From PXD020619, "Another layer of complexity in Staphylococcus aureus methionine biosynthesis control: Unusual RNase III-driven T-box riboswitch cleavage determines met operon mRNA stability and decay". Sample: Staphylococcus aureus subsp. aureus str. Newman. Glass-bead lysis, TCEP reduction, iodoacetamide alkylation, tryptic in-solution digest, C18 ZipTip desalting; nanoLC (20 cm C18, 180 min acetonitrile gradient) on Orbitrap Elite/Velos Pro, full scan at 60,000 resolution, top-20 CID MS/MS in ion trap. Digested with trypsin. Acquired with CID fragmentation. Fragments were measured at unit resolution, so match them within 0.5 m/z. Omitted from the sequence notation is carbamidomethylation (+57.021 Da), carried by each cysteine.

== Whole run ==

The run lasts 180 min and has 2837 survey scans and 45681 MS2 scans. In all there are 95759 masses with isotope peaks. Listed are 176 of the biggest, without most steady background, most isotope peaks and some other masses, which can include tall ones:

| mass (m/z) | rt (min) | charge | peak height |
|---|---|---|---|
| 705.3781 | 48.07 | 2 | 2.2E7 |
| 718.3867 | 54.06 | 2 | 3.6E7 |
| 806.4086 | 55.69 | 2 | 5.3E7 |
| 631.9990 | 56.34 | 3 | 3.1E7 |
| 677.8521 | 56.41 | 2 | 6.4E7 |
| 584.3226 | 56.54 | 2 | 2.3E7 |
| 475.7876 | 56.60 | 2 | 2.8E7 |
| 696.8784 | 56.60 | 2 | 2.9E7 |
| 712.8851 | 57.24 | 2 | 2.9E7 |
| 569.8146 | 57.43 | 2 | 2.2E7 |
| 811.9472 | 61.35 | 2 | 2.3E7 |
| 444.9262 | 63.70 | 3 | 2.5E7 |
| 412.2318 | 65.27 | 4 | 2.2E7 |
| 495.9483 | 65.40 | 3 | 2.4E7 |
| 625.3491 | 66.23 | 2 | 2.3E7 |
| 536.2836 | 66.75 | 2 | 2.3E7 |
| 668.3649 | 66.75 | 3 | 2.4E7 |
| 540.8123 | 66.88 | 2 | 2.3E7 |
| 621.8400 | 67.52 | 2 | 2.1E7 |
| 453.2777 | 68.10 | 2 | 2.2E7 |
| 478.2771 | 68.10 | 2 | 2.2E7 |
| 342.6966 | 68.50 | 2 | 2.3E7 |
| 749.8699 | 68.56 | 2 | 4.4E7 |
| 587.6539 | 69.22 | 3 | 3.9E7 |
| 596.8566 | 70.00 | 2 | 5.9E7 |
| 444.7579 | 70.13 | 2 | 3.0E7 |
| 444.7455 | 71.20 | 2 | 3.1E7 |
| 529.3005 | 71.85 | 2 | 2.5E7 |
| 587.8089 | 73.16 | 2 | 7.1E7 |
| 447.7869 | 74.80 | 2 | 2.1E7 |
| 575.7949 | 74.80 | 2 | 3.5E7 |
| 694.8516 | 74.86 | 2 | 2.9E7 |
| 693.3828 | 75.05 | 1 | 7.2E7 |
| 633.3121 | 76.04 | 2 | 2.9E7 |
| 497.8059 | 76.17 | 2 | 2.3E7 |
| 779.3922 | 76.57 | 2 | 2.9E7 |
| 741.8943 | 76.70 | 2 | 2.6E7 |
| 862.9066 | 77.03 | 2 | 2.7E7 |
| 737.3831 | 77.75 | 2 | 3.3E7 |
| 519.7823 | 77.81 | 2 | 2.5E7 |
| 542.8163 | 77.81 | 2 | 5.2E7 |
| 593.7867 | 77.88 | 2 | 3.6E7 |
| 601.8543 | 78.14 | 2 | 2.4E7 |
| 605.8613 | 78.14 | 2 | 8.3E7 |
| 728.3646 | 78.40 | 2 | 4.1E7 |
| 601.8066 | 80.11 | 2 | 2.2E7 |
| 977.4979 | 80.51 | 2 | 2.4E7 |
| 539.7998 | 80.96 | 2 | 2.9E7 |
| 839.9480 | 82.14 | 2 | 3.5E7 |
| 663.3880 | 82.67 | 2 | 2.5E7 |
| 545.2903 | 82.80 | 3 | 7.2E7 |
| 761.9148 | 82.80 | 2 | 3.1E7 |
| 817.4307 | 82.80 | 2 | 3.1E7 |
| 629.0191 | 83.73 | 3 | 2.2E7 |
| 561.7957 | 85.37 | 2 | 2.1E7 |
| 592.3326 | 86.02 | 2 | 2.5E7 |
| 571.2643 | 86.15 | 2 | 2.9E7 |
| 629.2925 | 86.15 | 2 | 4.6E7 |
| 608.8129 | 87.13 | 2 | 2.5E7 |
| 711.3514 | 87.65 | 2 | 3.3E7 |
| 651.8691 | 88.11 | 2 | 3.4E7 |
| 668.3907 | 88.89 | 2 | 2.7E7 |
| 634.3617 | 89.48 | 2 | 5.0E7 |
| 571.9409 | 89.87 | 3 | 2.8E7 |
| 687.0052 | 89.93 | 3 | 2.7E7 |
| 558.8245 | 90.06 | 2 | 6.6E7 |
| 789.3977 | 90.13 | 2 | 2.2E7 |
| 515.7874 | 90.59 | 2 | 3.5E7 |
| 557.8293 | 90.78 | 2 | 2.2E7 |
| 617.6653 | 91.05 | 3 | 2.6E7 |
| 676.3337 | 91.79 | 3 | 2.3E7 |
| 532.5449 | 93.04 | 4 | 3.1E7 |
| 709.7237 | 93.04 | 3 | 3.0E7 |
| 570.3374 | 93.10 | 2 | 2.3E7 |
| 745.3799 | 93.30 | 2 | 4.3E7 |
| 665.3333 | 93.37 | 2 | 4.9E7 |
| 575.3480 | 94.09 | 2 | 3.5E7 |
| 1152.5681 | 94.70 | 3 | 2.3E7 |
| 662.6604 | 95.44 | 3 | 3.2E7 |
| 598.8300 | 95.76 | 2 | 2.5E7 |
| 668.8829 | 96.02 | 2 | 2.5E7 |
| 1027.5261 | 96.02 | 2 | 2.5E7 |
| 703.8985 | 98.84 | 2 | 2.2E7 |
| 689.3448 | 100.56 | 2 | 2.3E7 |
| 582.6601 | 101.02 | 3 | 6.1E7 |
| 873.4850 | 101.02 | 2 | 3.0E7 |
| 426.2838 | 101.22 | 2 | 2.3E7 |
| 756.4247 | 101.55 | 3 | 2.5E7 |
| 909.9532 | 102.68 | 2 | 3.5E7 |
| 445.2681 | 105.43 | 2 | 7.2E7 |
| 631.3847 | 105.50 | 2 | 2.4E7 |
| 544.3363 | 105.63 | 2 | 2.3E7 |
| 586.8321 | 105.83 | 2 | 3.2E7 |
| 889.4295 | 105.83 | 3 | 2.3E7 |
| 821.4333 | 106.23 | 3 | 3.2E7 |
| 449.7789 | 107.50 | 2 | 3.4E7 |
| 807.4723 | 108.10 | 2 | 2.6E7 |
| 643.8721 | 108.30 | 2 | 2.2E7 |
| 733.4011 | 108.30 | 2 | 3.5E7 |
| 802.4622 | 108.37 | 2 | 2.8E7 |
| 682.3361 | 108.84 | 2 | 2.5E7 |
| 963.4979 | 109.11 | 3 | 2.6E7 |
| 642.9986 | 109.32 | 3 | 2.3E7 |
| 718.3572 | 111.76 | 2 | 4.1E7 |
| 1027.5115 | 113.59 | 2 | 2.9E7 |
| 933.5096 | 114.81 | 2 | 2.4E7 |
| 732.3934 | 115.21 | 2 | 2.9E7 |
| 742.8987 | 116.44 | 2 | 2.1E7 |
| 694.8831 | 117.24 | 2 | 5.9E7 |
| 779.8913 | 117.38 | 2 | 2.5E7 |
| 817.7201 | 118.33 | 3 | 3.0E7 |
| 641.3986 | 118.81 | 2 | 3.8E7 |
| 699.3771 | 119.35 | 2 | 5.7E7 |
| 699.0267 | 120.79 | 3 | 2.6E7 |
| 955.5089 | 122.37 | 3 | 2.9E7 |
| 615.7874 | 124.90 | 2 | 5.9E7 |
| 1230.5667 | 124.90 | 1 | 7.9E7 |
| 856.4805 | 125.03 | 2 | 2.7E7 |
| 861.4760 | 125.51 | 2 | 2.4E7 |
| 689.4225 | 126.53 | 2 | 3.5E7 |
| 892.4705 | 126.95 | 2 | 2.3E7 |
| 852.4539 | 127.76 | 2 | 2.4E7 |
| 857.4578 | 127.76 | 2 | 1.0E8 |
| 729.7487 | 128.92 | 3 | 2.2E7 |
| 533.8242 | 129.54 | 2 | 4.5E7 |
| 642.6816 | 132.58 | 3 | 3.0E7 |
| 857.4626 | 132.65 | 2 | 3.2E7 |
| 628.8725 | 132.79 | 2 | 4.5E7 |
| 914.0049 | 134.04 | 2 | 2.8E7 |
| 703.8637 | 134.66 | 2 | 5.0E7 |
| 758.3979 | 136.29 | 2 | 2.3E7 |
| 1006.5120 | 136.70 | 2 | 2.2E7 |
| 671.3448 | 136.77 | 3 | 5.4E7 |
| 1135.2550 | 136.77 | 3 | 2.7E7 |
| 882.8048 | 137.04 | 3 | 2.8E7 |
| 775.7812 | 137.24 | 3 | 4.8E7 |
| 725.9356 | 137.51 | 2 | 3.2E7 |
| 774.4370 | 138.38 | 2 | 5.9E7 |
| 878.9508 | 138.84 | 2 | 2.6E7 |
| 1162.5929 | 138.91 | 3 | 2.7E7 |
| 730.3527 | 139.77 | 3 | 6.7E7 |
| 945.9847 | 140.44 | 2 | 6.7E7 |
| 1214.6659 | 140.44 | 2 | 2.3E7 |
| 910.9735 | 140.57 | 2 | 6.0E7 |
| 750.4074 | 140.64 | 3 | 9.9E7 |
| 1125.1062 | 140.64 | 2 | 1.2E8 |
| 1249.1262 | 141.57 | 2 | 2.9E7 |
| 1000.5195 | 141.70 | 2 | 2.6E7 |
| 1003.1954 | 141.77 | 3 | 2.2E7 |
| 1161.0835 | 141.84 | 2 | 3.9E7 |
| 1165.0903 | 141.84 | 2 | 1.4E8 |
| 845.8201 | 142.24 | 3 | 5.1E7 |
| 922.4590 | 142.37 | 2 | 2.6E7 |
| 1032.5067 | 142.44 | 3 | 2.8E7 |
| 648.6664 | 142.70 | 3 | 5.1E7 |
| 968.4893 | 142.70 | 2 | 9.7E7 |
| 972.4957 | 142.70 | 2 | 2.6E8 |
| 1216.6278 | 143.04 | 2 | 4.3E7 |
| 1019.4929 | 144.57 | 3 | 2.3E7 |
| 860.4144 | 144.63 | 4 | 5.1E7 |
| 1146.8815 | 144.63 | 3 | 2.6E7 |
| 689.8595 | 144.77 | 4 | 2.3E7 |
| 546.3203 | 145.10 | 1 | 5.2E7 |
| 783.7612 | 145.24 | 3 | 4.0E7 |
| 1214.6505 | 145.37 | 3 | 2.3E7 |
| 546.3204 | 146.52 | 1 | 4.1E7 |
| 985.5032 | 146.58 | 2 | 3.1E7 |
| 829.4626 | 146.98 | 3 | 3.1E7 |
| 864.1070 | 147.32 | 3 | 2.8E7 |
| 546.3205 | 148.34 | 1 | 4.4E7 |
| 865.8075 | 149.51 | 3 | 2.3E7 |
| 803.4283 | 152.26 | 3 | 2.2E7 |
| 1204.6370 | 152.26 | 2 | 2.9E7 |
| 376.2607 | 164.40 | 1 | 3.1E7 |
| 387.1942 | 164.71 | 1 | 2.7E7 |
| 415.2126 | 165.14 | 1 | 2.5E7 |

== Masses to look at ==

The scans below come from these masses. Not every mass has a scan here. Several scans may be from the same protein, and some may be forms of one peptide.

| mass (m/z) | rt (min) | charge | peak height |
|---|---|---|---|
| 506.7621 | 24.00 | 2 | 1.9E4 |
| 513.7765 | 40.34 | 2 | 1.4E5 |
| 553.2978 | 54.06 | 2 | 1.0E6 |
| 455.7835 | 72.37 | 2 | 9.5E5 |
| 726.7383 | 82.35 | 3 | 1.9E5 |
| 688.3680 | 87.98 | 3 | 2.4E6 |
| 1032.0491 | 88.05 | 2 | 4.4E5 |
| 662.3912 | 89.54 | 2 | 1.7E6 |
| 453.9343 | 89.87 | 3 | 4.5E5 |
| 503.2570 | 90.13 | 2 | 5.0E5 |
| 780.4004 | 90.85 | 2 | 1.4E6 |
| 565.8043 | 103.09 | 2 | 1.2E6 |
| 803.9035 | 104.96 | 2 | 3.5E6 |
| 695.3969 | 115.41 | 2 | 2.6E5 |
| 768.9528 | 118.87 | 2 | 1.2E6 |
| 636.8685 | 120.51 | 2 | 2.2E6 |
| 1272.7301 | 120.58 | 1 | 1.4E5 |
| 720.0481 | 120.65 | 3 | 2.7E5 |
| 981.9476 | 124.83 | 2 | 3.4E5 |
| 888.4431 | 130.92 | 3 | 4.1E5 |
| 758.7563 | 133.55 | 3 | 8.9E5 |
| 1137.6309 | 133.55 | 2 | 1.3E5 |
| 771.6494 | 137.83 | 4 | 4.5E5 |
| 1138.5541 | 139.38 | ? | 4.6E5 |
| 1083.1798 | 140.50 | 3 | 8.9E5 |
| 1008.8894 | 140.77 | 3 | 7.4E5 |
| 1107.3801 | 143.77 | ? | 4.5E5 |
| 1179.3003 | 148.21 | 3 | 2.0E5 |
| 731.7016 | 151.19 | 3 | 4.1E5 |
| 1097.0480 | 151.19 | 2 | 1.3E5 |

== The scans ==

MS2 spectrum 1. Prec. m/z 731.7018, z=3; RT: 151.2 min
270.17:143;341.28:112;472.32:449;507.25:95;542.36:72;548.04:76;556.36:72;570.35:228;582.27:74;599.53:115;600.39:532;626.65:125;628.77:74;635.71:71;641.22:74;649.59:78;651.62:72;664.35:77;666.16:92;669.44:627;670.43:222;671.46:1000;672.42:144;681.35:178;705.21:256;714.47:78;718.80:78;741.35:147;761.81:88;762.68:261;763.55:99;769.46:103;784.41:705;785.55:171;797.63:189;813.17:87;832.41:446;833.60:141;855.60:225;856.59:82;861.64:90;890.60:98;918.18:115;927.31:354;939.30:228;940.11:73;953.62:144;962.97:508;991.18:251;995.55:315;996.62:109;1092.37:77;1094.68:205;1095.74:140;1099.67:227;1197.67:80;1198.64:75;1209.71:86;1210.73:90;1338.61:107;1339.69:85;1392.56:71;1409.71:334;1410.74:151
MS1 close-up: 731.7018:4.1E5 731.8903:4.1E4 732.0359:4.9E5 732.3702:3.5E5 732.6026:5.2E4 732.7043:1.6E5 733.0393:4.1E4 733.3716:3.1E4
Matched peaks:
| m/z | ion |
|---|---|
| 270.17 | y2 +DK[Label:13C(6)15N(2)] |
| 341.28 | y3 +A |
| 472.32 | y4 +M |
| 600.39 | y5 +Q |
| 671.46 | y6 +A |
| 784.41 | y7 +I |
| 855.60 | y8 +A |
| 1099.67 | y10 +DE |
| 681.35 | y12²⁺ +YV |
| 991.18 | y17²⁺ |
| 570.35 | b5 |
| 669.44 | b6 +V |
| 832.41 | b7 +Y |
| 995.55 | b8 +Y |
| 1094.68 | b9 +V |
| 548.04 | b9²⁺ |
| 1209.71 | b10 +D |
| 1338.61 | b11 +E |
| 1409.71 | b12 +A |
| 761.81 | b13²⁺ +I |
| 797.63 | b14²⁺ +A |
| 861.64 | b15²⁺ +Q |
| 927.31 | b16²⁺ +M |
| 962.97 | b17²⁺ +A |
| 582.27 | y5-H2O |
| 918.18 | b16-H2O²⁺ |
| 953.62 | b17-H2O²⁺ |
| 670.43 | b6 iso1 |
| 672.42 | y6 iso1 |
| 785.55 | y7 iso1 |
| 833.60 | b7 iso1 |
| 856.59 | y8 iso1 |
| 996.62 | b8 iso1 |
| 1095.74 | b9 iso1 |
| 1339.69 | b11 iso1 |
| 1410.74 | b12 iso1 |
Hits:
1. IVDEIVYYVDEAIAQMADK[Label:13C(6)15N(2)] (99%)

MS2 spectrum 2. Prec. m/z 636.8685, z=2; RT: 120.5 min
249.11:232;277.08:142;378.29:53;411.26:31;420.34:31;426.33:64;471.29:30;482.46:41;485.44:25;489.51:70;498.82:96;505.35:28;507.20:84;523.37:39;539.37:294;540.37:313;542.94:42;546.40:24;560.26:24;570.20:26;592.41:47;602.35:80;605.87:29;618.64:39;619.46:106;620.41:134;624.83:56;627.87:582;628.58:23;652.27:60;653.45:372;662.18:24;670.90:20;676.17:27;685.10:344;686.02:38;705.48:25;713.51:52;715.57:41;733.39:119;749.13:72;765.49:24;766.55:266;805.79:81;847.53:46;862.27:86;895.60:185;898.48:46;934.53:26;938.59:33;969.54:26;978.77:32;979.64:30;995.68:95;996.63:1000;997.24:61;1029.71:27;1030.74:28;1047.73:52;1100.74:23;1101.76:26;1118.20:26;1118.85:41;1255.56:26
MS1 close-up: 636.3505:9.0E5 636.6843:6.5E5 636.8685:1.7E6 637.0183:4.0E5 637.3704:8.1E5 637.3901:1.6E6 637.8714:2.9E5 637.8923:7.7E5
Matched peaks:
| m/z | ion |
|---|---|
| 426.33 | y4 |
| 540.37 | y5 +N |
| 653.45 | y6 +L |
| 766.55 | y7 +L |
| 895.60 | y8 +E |
| 996.63 | y9 +T |
| 498.82 | y9²⁺ |
| 277.08 | b2 +YI |
| 378.29 | b3 +T |
| 507.20 | b4 +E |
| 620.41 | b5 +L |
| 733.39 | b6 +L |
| 847.53 | b7 +N |
| 934.53 | b8 +S |
| 1047.73 | b9 +L |
| 523.37 | y5-NH3 |
| 602.35 | b5-H2O |
| 715.57 | b6-H2O |
| 1029.71 | b9-H2O |
| 1100.74 | b10-H2O |
| 249.11 | a2 |
| 592.41 | a5 |
| 705.48 | a6 |
| 627.87 | precursor-H2O²⁺ |
Hits:
1. YITELLNSLAK[Label:13C(6)15N(2)] (99%)

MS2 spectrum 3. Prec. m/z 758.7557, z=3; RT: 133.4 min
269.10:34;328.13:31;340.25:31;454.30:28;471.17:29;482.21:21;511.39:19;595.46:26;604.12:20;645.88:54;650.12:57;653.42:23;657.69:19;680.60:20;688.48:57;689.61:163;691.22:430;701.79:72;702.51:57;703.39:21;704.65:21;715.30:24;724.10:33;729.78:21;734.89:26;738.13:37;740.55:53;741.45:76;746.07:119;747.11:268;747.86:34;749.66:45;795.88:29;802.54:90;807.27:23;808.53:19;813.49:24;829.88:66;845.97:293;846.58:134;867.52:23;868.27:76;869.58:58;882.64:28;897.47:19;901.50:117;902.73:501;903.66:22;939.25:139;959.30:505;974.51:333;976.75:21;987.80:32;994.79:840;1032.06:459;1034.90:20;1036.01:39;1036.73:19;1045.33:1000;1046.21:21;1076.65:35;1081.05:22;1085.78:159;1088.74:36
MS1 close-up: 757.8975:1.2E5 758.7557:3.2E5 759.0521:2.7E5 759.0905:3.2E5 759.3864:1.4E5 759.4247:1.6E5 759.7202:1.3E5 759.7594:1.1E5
Matched peaks:
| m/z | ion |
|---|---|
| 511.39 | y5 |
| 595.46 | y11²⁺ |
| 645.88 | y12²⁺ +T |
| 689.61 | y13²⁺ +S |
| 746.07 | y14²⁺ +L |
| 802.54 | y15²⁺ +L |
| 845.97 | y16²⁺ +S |
| 902.73 | y17²⁺ +I |
| 959.30 | y18²⁺ +L |
| 994.79 | y19²⁺ +A |
| 1045.33 | y20²⁺ +T |
| 471.17 | b5 |
| 897.47 | b9 |
| 1085.78 | b11 +ST |
| 882.64 | b17²⁺ |
| 939.25 | b18²⁺ +I |
| 1032.06 | b20²⁺ +DA |
| 269.10 | b3-H2O |
| 340.25 | b4-H2O |
| 653.42 | b7-H2O |
Hits:
1. NATALISLLSTNVDK[Label:13C(6)15N(2)]DVIDAGK[Label:13C(6)15N(2)] (99%)

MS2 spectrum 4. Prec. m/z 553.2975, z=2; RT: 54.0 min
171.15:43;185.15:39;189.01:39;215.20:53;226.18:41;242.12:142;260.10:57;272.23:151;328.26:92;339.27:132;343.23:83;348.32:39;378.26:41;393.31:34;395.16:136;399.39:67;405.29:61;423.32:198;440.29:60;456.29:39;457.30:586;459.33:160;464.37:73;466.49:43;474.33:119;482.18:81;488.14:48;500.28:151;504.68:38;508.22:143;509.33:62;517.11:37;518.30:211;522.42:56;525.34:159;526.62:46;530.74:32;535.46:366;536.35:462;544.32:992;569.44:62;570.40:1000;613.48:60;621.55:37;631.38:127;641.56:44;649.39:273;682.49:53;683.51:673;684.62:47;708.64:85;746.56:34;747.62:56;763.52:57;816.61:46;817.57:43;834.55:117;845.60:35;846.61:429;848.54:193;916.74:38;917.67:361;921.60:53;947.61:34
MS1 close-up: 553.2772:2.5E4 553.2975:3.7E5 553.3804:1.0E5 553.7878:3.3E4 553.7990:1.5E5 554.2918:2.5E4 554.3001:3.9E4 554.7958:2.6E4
Matched peaks:
| m/z | ion |
|---|---|
| 185.15 | y1 +R[Label:13C(6)15N(4)] |
| 272.23 | y2 +S |
| 343.23 | y3 +A |
| 457.30 | y4 +N |
| 570.40 | y5 +I |
| 683.51 | y6 +L |
| 846.61 | y7 +Y |
| 917.67 | y8 +A |
| 459.33 | y8²⁺ |
| 423.32 | b4 |
| 536.35 | b5 +L |
| 649.39 | b6 +I |
| 763.52 | b7 +N |
| 834.55 | b8 +A |
| 921.60 | b9 +S |
| 440.29 | y4-NH3 |
| 171.15 | b2-H2O |
| 242.12 | b3-H2O |
| 405.29 | b4-H2O |
| 518.30 | b5-H2O |
| 631.38 | b6-H2O |
| 544.32 | precursor-H2O²⁺ |
| 684.62 | y6 iso1 |
Hits:
1. STAYLINASR[Label:13C(6)15N(4)] (99%)

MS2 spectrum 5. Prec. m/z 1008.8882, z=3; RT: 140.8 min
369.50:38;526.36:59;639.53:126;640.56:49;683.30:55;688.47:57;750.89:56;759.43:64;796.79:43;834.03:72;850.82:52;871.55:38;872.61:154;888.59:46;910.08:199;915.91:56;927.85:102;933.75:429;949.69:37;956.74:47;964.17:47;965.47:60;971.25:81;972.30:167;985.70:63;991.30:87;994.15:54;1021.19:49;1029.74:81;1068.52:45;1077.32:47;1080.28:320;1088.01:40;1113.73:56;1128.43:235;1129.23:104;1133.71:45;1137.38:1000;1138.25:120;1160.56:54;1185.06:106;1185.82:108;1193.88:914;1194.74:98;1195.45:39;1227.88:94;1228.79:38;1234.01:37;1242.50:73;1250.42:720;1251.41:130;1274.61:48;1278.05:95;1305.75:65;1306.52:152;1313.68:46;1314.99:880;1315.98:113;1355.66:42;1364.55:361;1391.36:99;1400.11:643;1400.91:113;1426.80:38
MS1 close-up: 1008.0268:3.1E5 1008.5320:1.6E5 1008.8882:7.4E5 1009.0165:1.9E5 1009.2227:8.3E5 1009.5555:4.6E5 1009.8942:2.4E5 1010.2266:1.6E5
Matched peaks:
| m/z | ion |
|---|---|
| 688.47 | y5 |
| 759.43 | y6 +A |
| 872.61 | y7 +L |
| 985.70 | y8 +I |
| 1113.73 | y9 +Q |
| 1227.88 | y10 +N |
| 750.89 | y12²⁺ +HK[Label:13C(6)15N(2)] |
| 972.30 | y16²⁺ |
| 1029.74 | y17²⁺ +D |
| 1080.28 | y18²⁺ +T |
| 1137.38 | y19²⁺ +N |
| 1193.88 | y20²⁺ +L |
| 1250.42 | y21²⁺ +I |
| 1314.99 | y22²⁺ +E |
| 1364.55 | y23²⁺ +V |
| 910.08 | y23³⁺ |
| 1400.11 | y24²⁺ +A |
| 933.75 | y24³⁺ |
| 971.25 | y25³⁺ +I |
| 526.36 | b5 |
| 639.53 | b6 +I |
| 956.74 | b17²⁺ |
| 1077.32 | b19²⁺ +QI |
| 1133.71 | b20²⁺ +L |
| 1234.01 | b22²⁺ +AE |
| 949.69 | b9-H2O |
| 1185.06 | y20-H2O²⁺ or y20-NH3²⁺ |
| 640.56 | b6 iso1 |
| 1228.79 | y10 iso1 |
Hits:
1. LIAVEILNTDLEEAHK[Label:13C(6)15N(2)]NQILAEFLNR[Label:13C(6)15N(4)] (99%)

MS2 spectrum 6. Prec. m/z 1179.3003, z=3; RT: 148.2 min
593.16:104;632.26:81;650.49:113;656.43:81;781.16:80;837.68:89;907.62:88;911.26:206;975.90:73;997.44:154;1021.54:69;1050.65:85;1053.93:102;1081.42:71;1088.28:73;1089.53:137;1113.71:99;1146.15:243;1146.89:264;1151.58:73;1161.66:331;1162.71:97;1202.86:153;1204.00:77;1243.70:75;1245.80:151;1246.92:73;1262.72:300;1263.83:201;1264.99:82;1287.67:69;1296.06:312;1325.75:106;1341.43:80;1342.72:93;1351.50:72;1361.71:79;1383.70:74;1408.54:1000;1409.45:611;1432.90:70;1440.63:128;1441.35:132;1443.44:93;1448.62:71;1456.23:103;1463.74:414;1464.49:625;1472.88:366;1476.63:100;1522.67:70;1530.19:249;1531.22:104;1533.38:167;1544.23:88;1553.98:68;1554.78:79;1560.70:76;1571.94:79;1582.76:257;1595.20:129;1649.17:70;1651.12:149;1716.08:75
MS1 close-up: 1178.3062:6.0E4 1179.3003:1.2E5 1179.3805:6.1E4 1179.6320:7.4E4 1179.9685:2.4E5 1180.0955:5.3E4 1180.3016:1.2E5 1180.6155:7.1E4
Matched peaks:
| m/z | ion |
|---|---|
| 656.43 | y6 |
| 1262.72 | y11 |
| 1361.71 | y12 +V |
| 1432.90 | y13 +A |
| 1560.70 | y14 +Q |
| 781.16 | y14²⁺ |
| 837.68 | y15²⁺ +I |
| 911.26 | y16²⁺ +F |
| 997.44 | y18²⁺ +GD |
| 1053.93 | y19²⁺ +L |
| 1089.53 | y20²⁺ +A |
| 1146.15 | y21²⁺ +N |
| 1202.86 | y22²⁺ +I |
| 1296.06 | y23²⁺ +W |
| 1408.54 | y25²⁺ +PQ |
| 1530.19 | y27²⁺ +DQ |
| 1651.12 | y29²⁺ +LE |
| 593.16 | b5 |
| 1245.80 | b10 |
| 1716.08 | b15 |
| 1088.28 | b19²⁺ |
| 1383.70 | b24²⁺ |
| 1440.63 | b25²⁺ +D |
| 1476.63 | b26²⁺ +A |
| 1342.72 | b11-NH3 |
| 1582.76 | b14-H2O or b28²⁺ |
| 1246.92 | b10 iso1 |
| 1263.83 | y11 iso1 |
Hits:
1. VK[Label:13C(6)15N(2)]LEDQPQWINALGDFIQAVPER[Label:13C(6)15N(4)]VDALVMSK[Label:13C(6)15N(2)] (50%)
2. VK[Label:13C(6)15N(2)]LEDQPQWLNALGDFIQAVPER[Label:13C(6)15N(4)]VDALVMSK[Label:13C(6)15N(2)] (50%)

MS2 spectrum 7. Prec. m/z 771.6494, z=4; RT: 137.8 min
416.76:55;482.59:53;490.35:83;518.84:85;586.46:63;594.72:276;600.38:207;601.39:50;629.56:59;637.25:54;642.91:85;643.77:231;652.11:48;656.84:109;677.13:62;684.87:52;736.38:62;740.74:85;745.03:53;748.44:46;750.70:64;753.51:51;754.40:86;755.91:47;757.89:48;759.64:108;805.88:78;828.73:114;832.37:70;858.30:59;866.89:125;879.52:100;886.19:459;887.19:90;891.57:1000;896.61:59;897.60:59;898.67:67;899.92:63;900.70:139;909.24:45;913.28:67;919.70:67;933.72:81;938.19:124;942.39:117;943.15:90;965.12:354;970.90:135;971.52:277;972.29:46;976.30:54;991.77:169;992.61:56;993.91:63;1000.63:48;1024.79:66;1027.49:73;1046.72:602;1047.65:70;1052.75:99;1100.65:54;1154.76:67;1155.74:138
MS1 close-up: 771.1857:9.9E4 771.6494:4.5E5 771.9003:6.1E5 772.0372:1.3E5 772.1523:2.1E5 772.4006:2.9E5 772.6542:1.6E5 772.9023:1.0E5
Matched peaks:
| m/z | ion |
|---|---|
| 891.57 | y15²⁺ |
| 594.72 | y15³⁺ |
| 965.12 | y16²⁺ +F |
| 643.77 | y16³⁺ |
| 1046.72 | y17²⁺ +Y |
| 879.52 | b8 |
| 1155.74 | b10 +IY |
| 886.19 | b15²⁺ |
| 933.72 | y23³⁺ or b24³⁺ |
Hits:
1. TALLK[Label:13C(6)15N(2)]DNDIYFPEELK[Label:13C(6)15N(2)]SAEDQLFTMK[Label:13C(6)15N(2)] (70%)

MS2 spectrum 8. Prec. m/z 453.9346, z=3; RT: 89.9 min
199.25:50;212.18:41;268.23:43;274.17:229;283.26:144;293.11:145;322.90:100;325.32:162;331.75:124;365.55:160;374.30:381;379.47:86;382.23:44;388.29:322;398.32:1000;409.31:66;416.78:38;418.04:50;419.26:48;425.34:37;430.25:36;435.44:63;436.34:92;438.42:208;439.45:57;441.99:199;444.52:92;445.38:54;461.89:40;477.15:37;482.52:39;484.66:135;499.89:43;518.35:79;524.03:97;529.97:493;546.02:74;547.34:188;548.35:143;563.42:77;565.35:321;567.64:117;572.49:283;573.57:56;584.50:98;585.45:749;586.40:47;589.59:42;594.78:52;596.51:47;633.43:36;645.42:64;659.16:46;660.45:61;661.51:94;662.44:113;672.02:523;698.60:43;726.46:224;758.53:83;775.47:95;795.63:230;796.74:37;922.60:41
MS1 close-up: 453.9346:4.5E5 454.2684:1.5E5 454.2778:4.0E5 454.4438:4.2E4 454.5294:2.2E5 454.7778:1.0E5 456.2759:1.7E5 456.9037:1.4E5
Matched peaks:
| m/z | ion |
|---|---|
| 212.18 | y2 +GK[Label:13C(6)15N(2)] |
| 325.32 | y3 +L |
| 438.42 | y4 +I |
| 585.45 | y5 +F |
| 698.60 | y6 +I |
| 795.63 | y7 +P |
| 398.32 | y7²⁺ |
| 436.34 | b4 |
| 565.35 | b5 +E |
| 283.26 | b5²⁺ |
| 662.44 | b6 +P |
| 331.75 | b6²⁺ |
| 775.47 | b7 +I |
| 388.29 | b7²⁺ |
| 922.60 | b8 +F |
| 461.89 | b8²⁺ |
| 518.35 | b9²⁺ +I |
| 547.34 | b5-H2O |
| 645.42 | b6-NH3 |
| 322.90 | b6-H2O²⁺ |
| 379.47 | b7-H2O²⁺ |
| 439.45 | y4 iso1 |
| 586.40 | y5 iso1 |
| 796.74 | y7 iso1 |
Hits:
1. QGHLEPIFILGK[Label:13C(6)15N(2)] (99%)

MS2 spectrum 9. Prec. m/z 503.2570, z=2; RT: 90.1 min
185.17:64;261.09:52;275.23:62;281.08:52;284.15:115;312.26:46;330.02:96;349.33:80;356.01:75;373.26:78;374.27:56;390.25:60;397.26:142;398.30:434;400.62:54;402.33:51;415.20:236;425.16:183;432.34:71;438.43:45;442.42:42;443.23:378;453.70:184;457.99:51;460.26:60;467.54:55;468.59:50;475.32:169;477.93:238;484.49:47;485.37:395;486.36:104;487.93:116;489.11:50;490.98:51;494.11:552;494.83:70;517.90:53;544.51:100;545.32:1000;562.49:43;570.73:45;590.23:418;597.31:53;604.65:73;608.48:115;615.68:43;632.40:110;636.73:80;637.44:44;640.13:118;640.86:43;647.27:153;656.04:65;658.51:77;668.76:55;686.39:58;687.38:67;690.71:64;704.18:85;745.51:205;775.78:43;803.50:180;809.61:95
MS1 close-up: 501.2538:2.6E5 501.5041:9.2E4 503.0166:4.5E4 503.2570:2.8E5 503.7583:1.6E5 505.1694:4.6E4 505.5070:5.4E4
Matched peaks:
| m/z | ion |
|---|---|
| 185.17 | y1 +R[Label:13C(6)15N(4)] |
| 284.15 | y2 +V |
| 398.30 | y3 +N |
| 545.32 | y4 +F |
| 658.51 | y5 +L |
| 745.51 | y6 +S |
| 261.09 | b2 +EM |
| 443.23 | b4-H2O |
| 590.23 | b5-H2O |
| 803.50 | b7-H2O |
| 330.02 | y5²⁺ or b3-H2O |
| 494.11 | precursor-H2O²⁺ |
Hits:
1. EMSLFNVR[Label:13C(6)15N(4)] (99%)

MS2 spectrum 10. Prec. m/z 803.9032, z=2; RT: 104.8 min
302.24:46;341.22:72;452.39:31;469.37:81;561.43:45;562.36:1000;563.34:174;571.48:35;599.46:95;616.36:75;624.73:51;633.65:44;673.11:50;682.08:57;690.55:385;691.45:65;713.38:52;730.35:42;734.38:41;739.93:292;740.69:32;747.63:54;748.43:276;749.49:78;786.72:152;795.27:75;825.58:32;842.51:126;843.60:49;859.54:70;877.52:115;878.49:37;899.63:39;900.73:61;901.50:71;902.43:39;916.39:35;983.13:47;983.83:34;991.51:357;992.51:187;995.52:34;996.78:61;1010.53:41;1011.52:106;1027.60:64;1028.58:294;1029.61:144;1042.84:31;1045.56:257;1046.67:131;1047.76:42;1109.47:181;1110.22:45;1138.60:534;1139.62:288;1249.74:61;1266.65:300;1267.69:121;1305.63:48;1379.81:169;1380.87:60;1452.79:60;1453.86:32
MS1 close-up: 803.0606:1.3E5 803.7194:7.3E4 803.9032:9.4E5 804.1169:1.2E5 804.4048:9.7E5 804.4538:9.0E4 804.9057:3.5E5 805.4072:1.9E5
Matched peaks:
| m/z | ion |
|---|---|
| 302.24 | y2 +FK[Label:13C(6)15N(2)] |
| 562.36 | y4 +PY |
| 691.45 | y5 +E |
| 748.43 | y6 +G |
| 877.52 | y7 +E |
| 991.51 | y8 +N |
| 1138.60 | y9 +F |
| 1266.65 | y10 +Q |
| 1379.81 | y11 +I |
| 690.55 | y11²⁺ |
| 747.63 | y12²⁺ +N |
| 341.22 | b3 +LNI |
| 469.37 | b4 +Q |
| 616.36 | b5 +F |
| 916.39 | b8 +NEG |
| 1045.56 | b9 +E |
| 1305.63 | b11 +PY |
| 1452.79 | b12 +F |
| 452.39 | b4-NH3 |
| 599.46 | b5-NH3 |
| 713.38 | b6-NH3 |
| 842.51 | b7-NH3 |
| 899.63 | b8-NH3 |
| 1027.60 | b9-H2O |
| 1028.58 | b9-NH3 |
| 563.34 | y4 iso1 |
| 749.49 | y6 iso1 |
| 843.60 | b7-NH3 iso1 |
| 878.49 | y7 iso1 |
| 992.51 | y8 iso1 |
| 1029.61 | b9-NH3 iso1 |
| 1046.67 | b9 iso1 |
| 1139.62 | y9 iso1 |
| 1267.69 | y10 iso1 |
| 1380.87 | y11 iso1 |
| 1453.86 | b12 iso1 |
Hits:
1. LNIQFNEGEPYFK[Label:13C(6)15N(2)] (99%)

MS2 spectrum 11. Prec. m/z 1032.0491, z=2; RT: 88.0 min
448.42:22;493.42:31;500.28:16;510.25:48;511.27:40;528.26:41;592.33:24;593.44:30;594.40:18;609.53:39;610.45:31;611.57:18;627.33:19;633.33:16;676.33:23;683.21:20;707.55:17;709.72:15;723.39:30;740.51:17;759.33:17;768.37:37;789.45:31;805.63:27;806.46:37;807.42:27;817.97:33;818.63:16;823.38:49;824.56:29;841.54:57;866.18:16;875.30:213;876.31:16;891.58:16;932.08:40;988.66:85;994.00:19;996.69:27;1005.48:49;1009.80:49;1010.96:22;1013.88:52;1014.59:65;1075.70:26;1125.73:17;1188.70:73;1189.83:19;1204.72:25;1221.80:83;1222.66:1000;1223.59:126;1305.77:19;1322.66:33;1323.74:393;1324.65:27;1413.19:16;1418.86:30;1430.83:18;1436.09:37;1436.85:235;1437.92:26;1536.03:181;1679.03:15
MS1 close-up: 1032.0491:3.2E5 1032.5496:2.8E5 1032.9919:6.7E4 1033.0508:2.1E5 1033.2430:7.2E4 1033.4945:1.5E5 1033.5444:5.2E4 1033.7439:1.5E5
Matched peaks:
| m/z | ion |
|---|---|
| 633.33 | y5 |
| 1222.66 | y11 |
| 1323.74 | y12 +T |
| 1436.85 | y13 +L |
| 1536.03 | y14 +V |
| 768.37 | y14²⁺ |
| 817.97 | y15²⁺ +V |
| 932.08 | y17²⁺ +NN |
| 528.26 | b5 |
| 841.54 | b8 +VLT |
| 1075.70 | b10 +PH |
| 1188.70 | b11 +I |
| 1430.83 | b14 +GNA |
| 1204.72 | y11-H2O |
| 1418.86 | y13-H2O |
| 510.25 | b5-H2O |
| 609.53 | b6-H2O |
| 723.39 | b7-NH3 |
| 823.38 | b8-H2O |
| 875.30 | y8 or y16²⁺ |
| 988.66 | y9 or y18²⁺ |
| 1189.83 | b11 iso1 |
| 1223.59 | y11 iso1 |
| 1324.65 | y12 iso1 |
| 1437.92 | y13 iso1 |
Hits:
1. SLNNVVLTPHIGNATFEAR[Label:13C(6)15N(4)] (99%)

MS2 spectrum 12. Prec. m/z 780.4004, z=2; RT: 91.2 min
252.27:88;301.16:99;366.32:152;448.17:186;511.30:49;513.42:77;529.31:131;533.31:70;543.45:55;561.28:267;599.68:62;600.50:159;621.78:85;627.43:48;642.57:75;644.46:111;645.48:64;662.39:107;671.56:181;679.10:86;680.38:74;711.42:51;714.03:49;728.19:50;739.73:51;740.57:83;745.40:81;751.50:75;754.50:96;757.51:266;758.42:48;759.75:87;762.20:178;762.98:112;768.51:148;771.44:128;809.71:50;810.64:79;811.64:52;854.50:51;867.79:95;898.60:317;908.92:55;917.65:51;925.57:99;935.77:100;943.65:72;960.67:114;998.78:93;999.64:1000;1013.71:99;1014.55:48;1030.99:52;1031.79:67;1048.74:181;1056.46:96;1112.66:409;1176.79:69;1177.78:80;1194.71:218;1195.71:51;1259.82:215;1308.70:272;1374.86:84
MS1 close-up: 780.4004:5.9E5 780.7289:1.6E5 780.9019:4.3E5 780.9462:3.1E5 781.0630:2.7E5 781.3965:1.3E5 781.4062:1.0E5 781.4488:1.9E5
Matched peaks:
| m/z | ion |
|---|---|
| 252.27 | y2 +PK[Label:13C(6)15N(2)] |
| 366.32 | y3 +N |
| 529.31 | y4 +Y |
| 600.50 | y5 +A |
| 671.56 | y6 +A |
| 898.60 | y8 +IN |
| 999.64 | y9 +T |
| 1112.66 | y10 +I |
| 1259.82 | y11 +F |
| 1374.86 | y12 +D |
| 301.16 | b3 +NAD |
| 448.17 | b4 +F |
| 561.28 | b5 +I |
| 662.39 | b6 +T |
| 960.67 | b9 +INA |
| 1031.79 | b10 +A |
| 1194.71 | b11 +Y |
| 1308.70 | b12 +N |
| 511.30 | y4-H2O |
| 768.51 | y7-NH3 |
| 679.10 | y12-H2O²⁺ |
| 543.45 | b5-H2O |
| 644.46 | b6-H2O |
| 757.51 | b7-H2O |
| 943.65 | b9-NH3 |
| 1176.79 | b11-H2O |
| 533.31 | a5 |
| 771.44 | precursor-H2O²⁺ |
| 1195.71 | b11 iso1 |
Hits:
1. NADFITINAAYNPK[Label:13C(6)15N(2)] (99%)

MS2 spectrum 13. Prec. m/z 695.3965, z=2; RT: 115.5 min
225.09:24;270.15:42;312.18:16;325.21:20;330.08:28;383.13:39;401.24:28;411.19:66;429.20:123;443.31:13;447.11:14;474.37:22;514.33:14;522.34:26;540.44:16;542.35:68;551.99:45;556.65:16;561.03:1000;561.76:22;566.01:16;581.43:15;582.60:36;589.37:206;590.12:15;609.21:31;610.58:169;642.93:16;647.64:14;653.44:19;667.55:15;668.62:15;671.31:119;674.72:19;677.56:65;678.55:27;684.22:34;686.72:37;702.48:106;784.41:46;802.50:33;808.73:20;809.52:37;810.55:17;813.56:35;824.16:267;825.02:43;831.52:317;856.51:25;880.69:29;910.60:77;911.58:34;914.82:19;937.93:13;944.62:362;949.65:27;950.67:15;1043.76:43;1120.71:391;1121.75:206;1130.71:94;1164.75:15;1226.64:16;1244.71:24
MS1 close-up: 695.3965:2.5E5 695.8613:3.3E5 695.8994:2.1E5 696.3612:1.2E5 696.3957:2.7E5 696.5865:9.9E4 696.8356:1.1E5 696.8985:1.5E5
Matched peaks:
| m/z | ion |
|---|---|
| 522.34 | y4 |
| 609.21 | y5 +S |
| 809.52 | y7 +SL |
| 910.60 | y8 +T |
| 1120.71 | y10 +PI |
| 561.03 | y10²⁺ |
| 610.58 | y11²⁺ +V |
| 270.15 | b3 +GLV |
| 810.55 | y7 iso1 |
| 911.58 | y8 iso1 |
| 1121.75 | y10 iso1 |
Hits:
1. GLVPITSLSFGYK[Label:13C(6)15N(2)] (95%)

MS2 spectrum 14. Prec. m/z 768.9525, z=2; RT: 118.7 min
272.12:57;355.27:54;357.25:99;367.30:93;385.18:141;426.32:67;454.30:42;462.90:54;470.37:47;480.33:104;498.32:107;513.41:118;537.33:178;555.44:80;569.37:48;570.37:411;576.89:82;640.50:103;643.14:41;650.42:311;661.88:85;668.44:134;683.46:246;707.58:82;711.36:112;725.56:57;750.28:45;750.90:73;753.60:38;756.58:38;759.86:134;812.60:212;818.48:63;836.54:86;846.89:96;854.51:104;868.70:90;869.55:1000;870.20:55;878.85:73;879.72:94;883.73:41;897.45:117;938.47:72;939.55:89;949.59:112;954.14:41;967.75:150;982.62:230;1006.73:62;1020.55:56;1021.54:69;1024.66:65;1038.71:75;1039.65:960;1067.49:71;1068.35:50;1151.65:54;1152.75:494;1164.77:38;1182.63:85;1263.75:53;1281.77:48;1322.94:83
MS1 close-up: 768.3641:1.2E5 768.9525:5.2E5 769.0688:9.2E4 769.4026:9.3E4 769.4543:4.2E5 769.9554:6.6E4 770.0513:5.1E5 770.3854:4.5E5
Matched peaks:
| m/z | ion |
|---|---|
| 355.27 | y3 +VAR[Label:13C(6)15N(4)] |
| 426.32 | y4 +A |
| 513.41 | y5 +S |
| 570.37 | y6 +G |
| 683.46 | y7 +I |
| 812.60 | y8 +E |
| 869.55 | y9 +G |
| 982.62 | y10 +L |
| 1039.65 | y11 +G |
| 1152.75 | y12 +I |
| 576.89 | y12²⁺ |
| 1322.94 | y14 +GI |
| 661.88 | y14²⁺ |
| 272.12 | b3 +TIG |
| 385.18 | b4 +I |
| 498.32 | b5 +I |
| 555.44 | b6 +G |
| 668.44 | b7 +L |
| 725.56 | b8 +G |
| 854.51 | b9 +E |
| 967.75 | b10 +I |
| 1024.66 | b11 +G |
| 1182.63 | b13 +SA |
| 1281.77 | b14 +V |
| 1021.54 | y11-H2O |
| 367.30 | b4-H2O |
| 480.33 | b5-H2O |
| 537.33 | b6-H2O |
| 650.42 | b7-H2O |
| 707.58 | b8-H2O |
| 836.54 | b9-H2O |
| 949.59 | b10-H2O |
| 1006.73 | b11-H2O |
| 1164.77 | b13-H2O |
| 1263.75 | b14-H2O |
| 357.25 | a4 |
| 470.37 | a5 |
| 640.50 | a7 |
| 759.86 | precursor-H2O²⁺ |
Hits:
1. TIGIIGLGEIGSAVAR[Label:13C(6)15N(4)] (99%)

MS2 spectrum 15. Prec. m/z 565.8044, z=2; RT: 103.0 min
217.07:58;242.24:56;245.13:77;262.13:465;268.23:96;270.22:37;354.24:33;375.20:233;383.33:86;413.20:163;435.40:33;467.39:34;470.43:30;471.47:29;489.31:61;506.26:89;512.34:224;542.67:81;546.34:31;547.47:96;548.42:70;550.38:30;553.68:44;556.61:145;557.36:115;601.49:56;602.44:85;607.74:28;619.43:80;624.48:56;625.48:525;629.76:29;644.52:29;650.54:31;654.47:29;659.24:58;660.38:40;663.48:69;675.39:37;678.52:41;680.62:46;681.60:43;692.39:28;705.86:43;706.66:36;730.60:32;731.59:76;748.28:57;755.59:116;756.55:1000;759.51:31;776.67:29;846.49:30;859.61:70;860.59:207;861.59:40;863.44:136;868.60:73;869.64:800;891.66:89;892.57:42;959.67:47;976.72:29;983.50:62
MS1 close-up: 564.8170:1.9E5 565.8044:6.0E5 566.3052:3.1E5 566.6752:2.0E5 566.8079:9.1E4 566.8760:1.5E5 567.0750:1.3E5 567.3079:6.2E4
Matched peaks:
| m/z | ion |
|---|---|
| 268.23 | y2 +IK[Label:13C(6)15N(2)] |
| 383.33 | y3 +D |
| 512.34 | y4 +E |
| 625.48 | y5 +L |
| 756.55 | y6 +M |
| 869.64 | y7 +I |
| 983.50 | y8 +N |
| 262.13 | b2 +FN |
| 375.20 | b3 +I |
| 506.26 | b4 +M |
| 619.43 | b5 +L |
| 863.44 | b7 +ED |
| 245.13 | b2-NH3 |
| 489.31 | b4-NH3 |
| 602.44 | b5-NH3 |
| 846.49 | b7-NH3 |
| 556.61 | precursor-H2O²⁺ |
Hits:
1. FNIMLEDIK[Label:13C(6)15N(2)] (99%)

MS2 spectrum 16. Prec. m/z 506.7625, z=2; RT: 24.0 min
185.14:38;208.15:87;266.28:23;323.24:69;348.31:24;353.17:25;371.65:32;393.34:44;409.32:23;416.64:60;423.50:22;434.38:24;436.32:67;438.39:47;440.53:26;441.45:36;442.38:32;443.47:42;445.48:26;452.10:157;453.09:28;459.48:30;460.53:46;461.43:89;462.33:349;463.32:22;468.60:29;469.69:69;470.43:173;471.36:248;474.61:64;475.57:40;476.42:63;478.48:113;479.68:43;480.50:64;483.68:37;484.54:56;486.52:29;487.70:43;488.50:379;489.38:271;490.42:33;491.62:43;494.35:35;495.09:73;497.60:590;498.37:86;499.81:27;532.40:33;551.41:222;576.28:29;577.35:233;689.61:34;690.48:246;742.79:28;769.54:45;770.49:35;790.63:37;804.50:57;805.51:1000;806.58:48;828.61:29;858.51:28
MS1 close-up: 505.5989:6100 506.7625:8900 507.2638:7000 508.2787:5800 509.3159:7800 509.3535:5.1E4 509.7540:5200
Matched peaks:
| m/z | ion |
|---|---|
| 185.14 | y1 +R[Label:13C(6)15N(4)] |
| 348.31 | y2 +Y |
| 462.33 | y3 +N |
| 577.35 | y4 +D |
| 690.48 | y5 +I |
| 805.51 | y6 +D |
| 471.36 | y7²⁺ +K[Label:13C(6)15N(2)] |
| 208.15 | b2 +AK[Label:13C(6)15N(2)] |
| 323.24 | b3 +D |
| 436.32 | b4 +I |
| 551.41 | b5 +D |
| 828.61 | b7 +NY |
| 497.60 | precursor-H2O²⁺ |
| 463.32 | y3 iso1 |
| 806.58 | y6 iso1 |
Hits:
1. AK[Label:13C(6)15N(2)]DIDNYR[Label:13C(6)15N(4)] (99%)

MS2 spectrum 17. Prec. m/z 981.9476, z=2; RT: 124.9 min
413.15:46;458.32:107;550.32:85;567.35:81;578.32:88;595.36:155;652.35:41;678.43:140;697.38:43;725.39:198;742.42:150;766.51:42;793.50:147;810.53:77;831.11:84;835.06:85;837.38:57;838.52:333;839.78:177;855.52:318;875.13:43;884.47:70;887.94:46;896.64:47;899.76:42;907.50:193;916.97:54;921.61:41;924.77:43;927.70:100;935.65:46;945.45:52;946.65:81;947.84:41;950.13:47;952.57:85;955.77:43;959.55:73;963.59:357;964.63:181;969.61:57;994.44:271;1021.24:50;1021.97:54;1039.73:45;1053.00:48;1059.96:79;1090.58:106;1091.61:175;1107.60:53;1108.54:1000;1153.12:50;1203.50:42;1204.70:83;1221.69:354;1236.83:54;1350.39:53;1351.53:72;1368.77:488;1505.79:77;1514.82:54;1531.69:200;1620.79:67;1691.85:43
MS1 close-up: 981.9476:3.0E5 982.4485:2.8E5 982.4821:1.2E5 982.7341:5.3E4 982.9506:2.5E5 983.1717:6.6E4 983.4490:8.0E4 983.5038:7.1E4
Matched peaks:
| m/z | ion |
|---|---|
| 458.32 | y4 |
| 678.43 | y6 +GY |
| 793.50 | y7 +D |
| 907.50 | y8 +N |
| 994.44 | y9 +S |
| 1108.54 | y10 +N |
| 1221.69 | y11 +I |
| 1368.77 | y12 +F |
| 1531.69 | y13 +Y |
| 766.51 | y13²⁺ |
| 896.64 | y15²⁺ +IF |
| 595.36 | b5 |
| 742.42 | b6 +F |
| 855.52 | b7 +I |
| 969.61 | b8 +N |
| 1505.79 | b13 |
| 1620.79 | b14 +D |
| 1691.85 | b15 +A |
| 1090.58 | y10-H2O |
| 1091.61 | y10-NH3 |
| 1514.82 | y13-NH3 |
| 831.11 | y14-H2O²⁺ |
| 578.32 | b5-NH3 |
| 725.39 | b6-NH3 |
| 837.38 | b7-H2O |
| 838.52 | b7-NH3 |
| 952.57 | b8-NH3 |
| 567.35 | a5 |
Hits:
1. GNIFYFINSNDGYDASR[Label:13C(6)15N(4)] (99%)

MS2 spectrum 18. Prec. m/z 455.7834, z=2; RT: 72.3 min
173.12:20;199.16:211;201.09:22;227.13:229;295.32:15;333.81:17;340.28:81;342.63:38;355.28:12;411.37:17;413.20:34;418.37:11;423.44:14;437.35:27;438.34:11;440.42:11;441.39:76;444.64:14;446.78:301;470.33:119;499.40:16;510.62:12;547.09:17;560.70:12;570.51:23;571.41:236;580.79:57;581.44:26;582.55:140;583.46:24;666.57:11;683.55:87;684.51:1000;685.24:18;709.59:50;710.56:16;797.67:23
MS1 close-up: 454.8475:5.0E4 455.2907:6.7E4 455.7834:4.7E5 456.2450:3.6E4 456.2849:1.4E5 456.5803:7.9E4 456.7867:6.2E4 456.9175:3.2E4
Matched peaks:
| m/z | ion |
|---|---|
| 413.20 | y3 +LDR[Label:13C(6)15N(4)] |
| 470.33 | y4 +G |
| 571.41 | y5 +T |
| 684.51 | y6 +L |
| 342.63 | y6²⁺ |
| 797.67 | y7 +I |
| 227.13 | b2 +II |
| 340.28 | b3 +L |
| 441.39 | b4 +T |
| 199.16 | a2 |
| 446.78 | precursor-H2O²⁺ |
Hits:
1. IILTGLDR[Label:13C(6)15N(4)] (99%)

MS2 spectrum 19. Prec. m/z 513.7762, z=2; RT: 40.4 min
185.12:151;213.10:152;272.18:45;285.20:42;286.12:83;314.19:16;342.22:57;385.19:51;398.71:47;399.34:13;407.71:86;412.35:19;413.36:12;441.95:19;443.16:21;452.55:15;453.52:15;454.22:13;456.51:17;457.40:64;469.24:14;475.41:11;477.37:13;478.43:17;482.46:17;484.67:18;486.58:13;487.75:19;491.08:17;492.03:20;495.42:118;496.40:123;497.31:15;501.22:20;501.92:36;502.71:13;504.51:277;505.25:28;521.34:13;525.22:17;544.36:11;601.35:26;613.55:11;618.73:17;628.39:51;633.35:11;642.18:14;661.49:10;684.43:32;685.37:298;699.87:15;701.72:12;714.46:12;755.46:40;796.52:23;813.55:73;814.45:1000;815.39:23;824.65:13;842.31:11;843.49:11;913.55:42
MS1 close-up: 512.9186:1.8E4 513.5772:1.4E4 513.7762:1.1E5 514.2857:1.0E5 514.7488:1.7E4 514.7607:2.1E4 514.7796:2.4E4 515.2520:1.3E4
Matched peaks:
| m/z | ion |
|---|---|
| 185.12 | y1 +R[Label:13C(6)15N(4)] |
| 272.18 | y2 +S |
| 385.19 | y3 +L |
| 628.39 | y5 +DQ |
| 685.37 | y6 +G |
| 814.45 | y7 +E |
| 407.71 | y7²⁺ |
| 913.55 | y8 +V |
| 457.40 | y8²⁺ |
| 213.10 | b2 +IV |
| 342.22 | b3 +E |
| 755.46 | b7 |
| 796.52 | y7-H2O |
| 398.71 | y7-H2O²⁺ |
| 496.40 | b5-H2O or y4-NH3 |
| 504.51 | precursor-H2O²⁺ |
| 815.39 | y7 iso1 |
Hits:
1. IVEGDQLSR[Label:13C(6)15N(4)] (99%)

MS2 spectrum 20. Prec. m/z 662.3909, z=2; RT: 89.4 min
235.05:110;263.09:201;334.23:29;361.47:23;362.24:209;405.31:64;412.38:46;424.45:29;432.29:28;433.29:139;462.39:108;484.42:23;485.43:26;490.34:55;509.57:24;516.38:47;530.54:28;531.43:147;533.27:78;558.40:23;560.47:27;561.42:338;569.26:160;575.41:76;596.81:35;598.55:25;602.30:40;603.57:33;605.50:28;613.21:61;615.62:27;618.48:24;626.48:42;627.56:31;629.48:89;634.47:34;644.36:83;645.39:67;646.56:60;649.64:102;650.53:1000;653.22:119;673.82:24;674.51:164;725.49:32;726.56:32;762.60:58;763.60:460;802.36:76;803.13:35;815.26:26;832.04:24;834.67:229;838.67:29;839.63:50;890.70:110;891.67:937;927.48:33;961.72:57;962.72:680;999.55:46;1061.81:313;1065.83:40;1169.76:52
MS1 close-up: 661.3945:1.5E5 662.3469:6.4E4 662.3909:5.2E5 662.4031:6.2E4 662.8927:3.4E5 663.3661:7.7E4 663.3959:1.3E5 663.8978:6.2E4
Matched peaks:
| m/z | ion |
|---|---|
| 424.45 | y4 |
| 650.53 | y6 +PE |
| 763.60 | y7 +I |
| 834.67 | y8 +A |
| 891.67 | y9 +G |
| 962.72 | y10 +A |
| 1061.81 | y11 +V |
| 531.43 | y11²⁺ |
| 263.09 | b2 +VY |
| 362.24 | b3 +V |
| 433.29 | b4 +A |
| 490.34 | b5 +G |
| 561.42 | b6 +A |
| 674.51 | b7 +I |
| 999.55 | b10 +PEV |
| 1169.76 | b12 +GL |
| 334.23 | a3 |
| 405.31 | a4 |
| 462.39 | a5 |
| 653.22 | precursor-H2O²⁺ |
Hits:
1. VYVAGAIPEVGLK[Label:13C(6)15N(2)] (99%)

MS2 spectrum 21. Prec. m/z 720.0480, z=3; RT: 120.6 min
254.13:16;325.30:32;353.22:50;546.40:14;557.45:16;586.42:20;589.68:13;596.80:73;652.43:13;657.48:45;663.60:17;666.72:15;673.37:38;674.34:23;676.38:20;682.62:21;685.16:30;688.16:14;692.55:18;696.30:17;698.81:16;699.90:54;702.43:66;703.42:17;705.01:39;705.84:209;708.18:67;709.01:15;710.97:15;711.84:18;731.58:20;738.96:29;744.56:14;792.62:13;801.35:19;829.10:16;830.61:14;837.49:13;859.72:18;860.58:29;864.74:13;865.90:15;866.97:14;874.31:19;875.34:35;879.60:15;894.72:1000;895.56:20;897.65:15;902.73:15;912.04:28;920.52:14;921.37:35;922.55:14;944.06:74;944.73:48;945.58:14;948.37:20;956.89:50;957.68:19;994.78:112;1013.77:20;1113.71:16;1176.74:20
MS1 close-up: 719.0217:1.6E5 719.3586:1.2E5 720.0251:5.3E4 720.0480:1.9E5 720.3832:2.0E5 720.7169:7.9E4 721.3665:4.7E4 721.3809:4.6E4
Matched peaks:
| m/z | ion |
|---|---|
| 738.96 | y13²⁺ |
| 596.80 | y16³⁺ +PDV |
| 944.06 | y17²⁺ +V |
| 994.78 | y18²⁺ +T |
| 673.37 | y12-H2O²⁺ |
| 894.72 | b18²⁺ or y16²⁺ |
Hits:
1. GLTVPDVLLSGNHANIDAWR[Label:13C(6)15N(4)] (80%)

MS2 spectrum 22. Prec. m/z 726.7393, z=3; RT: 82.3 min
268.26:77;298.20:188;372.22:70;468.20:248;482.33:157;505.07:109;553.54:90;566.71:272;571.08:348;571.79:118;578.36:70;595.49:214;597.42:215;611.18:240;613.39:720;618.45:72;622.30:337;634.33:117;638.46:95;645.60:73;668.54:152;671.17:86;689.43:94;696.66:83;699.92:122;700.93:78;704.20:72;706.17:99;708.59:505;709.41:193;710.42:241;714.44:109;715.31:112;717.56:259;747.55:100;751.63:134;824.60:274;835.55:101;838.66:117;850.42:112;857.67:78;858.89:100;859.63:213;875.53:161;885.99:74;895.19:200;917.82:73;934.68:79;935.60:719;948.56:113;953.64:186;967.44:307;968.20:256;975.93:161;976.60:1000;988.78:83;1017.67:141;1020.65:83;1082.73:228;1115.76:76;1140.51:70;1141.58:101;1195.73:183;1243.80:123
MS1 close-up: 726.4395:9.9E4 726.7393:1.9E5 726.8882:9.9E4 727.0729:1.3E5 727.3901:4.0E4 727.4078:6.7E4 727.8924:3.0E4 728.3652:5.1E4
Matched peaks:
| m/z | ion |
|---|---|
| 638.46 | y5 |
| 838.66 | y7 +SI |
| 935.60 | y8 +P |
| 859.63 | y15²⁺ |
| 895.19 | y16²⁺ +A |
| 976.60 | y17²⁺ +Y |
| 1115.76 | b10 |
| 1243.80 | b11 +Q |
| 622.30 | b11²⁺ |
| 671.17 | b12²⁺ +P |
| 714.44 | b13²⁺ +S |
| 835.55 | b15²⁺ +IE |
| 948.56 | b17²⁺ +LL |
| 885.99 | y16-H2O²⁺ |
| 372.22 | b3-H2O |
| 613.39 | b11-H2O²⁺ |
| 751.63 | y13²⁺ or y6 |
Hits:
1. LIYASETSNK[Label:13C(6)15N(2)]QPSIELLQK[Label:13C(6)15N(2)] (99%)

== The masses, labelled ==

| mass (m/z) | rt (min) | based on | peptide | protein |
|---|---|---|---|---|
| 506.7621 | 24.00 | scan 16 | AK[Label:13C(6)15N(2)]DIDNYR[Label:13C(6)15N(4)] | Glycosyl transferase group 2 family protein (A0A0H3KA99) |
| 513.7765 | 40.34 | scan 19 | IVEGDQLSR[Label:13C(6)15N(4)] | SAV2305 |
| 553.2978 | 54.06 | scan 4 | STAYLINASR[Label:13C(6)15N(4)] | a variant or close relative of SAV2305 |
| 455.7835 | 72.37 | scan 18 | IILTGLDR[Label:13C(6)15N(4)] | Glycosyl transferase group 2 family protein (A0A0H3KA99) |
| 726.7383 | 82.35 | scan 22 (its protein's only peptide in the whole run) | LIYASETSNK[Label:13C(6)15N(2)]QPSIELLQK[Label:13C(6)15N(2)] | dnaD (rests on one peptide) |
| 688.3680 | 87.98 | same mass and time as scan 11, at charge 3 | SLNNVVLTPHIGNATFEAR[Label:13C(6)15N(4)] | SAV2305 |
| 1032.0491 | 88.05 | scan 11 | SLNNVVLTPHIGNATFEAR[Label:13C(6)15N(4)] | SAV2305 |
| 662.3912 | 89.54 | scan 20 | VYVAGAIPEVGLK[Label:13C(6)15N(2)] | SAV2305 |
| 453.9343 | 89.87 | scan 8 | QGHLEPIFILGK[Label:13C(6)15N(2)] | NWMN_1636 |
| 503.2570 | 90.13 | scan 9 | EMSLFNVR[Label:13C(6)15N(4)] | NWMN_1636 |
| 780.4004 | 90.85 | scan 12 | NADFITINAAYNPK[Label:13C(6)15N(2)] | SAV2305 |
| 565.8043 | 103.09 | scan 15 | FNIMLEDIK[Label:13C(6)15N(2)] | Glycosyl transferase group 2 family protein (A0A0H3KA99) |
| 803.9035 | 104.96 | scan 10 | LNIQFNEGEPYFK[Label:13C(6)15N(2)] | Glycosyl transferase group 2 family protein (A0A0H3KA99) |
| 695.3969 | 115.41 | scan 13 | GLVPITSLSFGYK[Label:13C(6)15N(2)] | NWMN_1636 |
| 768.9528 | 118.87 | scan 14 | TIGIIGLGEIGSAVAR[Label:13C(6)15N(4)] | SAV2305 |
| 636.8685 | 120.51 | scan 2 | YITELLNSLAK[Label:13C(6)15N(2)] | Glycosyl transferase group 2 family protein (A0A0H3KA99) |
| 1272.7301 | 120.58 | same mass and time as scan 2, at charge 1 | YITELLNSLAK[Label:13C(6)15N(2)] | Glycosyl transferase group 2 family protein (A0A0H3KA99) |
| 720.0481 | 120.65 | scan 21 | GLTVPDVLLSGNHANIDAWR[Label:13C(6)15N(4)] (uncertain) | trmD, if the peptide is right |
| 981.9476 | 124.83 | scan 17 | GNIFYFINSNDGYDASR[Label:13C(6)15N(4)] | NWMN_1636 |
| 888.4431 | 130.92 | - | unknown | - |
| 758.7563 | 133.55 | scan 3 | NATALISLLSTNVDK[Label:13C(6)15N(2)]DVIDAGK[Label:13C(6)15N(2)] | SAV2305 |
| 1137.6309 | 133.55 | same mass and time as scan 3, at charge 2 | NATALISLLSTNVDK[Label:13C(6)15N(2)]DVIDAGK[Label:13C(6)15N(2)] | SAV2305 |
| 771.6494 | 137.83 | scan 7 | TALLK[Label:13C(6)15N(2)]DNDIYFPEELK[Label:13C(6)15N(2)]SAEDQLFTMK[Label:13C(6)15N(2)] (uncertain) | Glycosyl transferase group 2 family protein (A0A0H3KA99), if the peptide is right |
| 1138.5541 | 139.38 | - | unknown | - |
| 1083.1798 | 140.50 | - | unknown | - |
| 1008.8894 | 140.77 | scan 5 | LIAVEILNTDLEEAHK[Label:13C(6)15N(2)]NQILAEFLNR[Label:13C(6)15N(4)] | Glycosyl transferase group 2 family protein (A0A0H3KA99) |
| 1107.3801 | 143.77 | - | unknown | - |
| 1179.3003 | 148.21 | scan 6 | VK[Label:13C(6)15N(2)]LEDQPQWINALGDFIQAVPER[Label:13C(6)15N(4)]VDALVMSK[Label:13C(6)15N(2)] (I or L uncertain) | Glycosyl transferase group 2 family protein (A0A0H3KA99) |
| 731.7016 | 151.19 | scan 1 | IVDEIVYYVDEAIAQMADK[Label:13C(6)15N(2)] | NWMN_1636 |
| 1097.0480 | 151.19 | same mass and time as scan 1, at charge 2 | IVDEIVYYVDEAIAQMADK[Label:13C(6)15N(2)] | NWMN_1636 |

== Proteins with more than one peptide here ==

- Scans 1, 8, 9, 13 and 17: 5 peptides of UPF0354 protein NWMN_1636 (NWMN_1636, A6QHS6). These scans cover residues 59-77, 147-154, 167-183 and 236-260 of its 285 residues.
- Scans 2, 5, 6, 10, 15, 16 and 18: 7 peptides of Glycosyl transferase group 2 family protein (NWMN_0192, A0A0H3KA99). These scans cover residues 15-25, 227-252, 266-296, 306-313, 334-346, 412-420 and 506-513 of its 573 residues. Scan 7 may belong here too.
- Scans 3, 4, 11, 12, 14, 19 and 20: 7 peptides of Putative 2-hydroxyacid dehydrogenase SAV2305 (SAV2305, Q99RW8) or of its close relatives.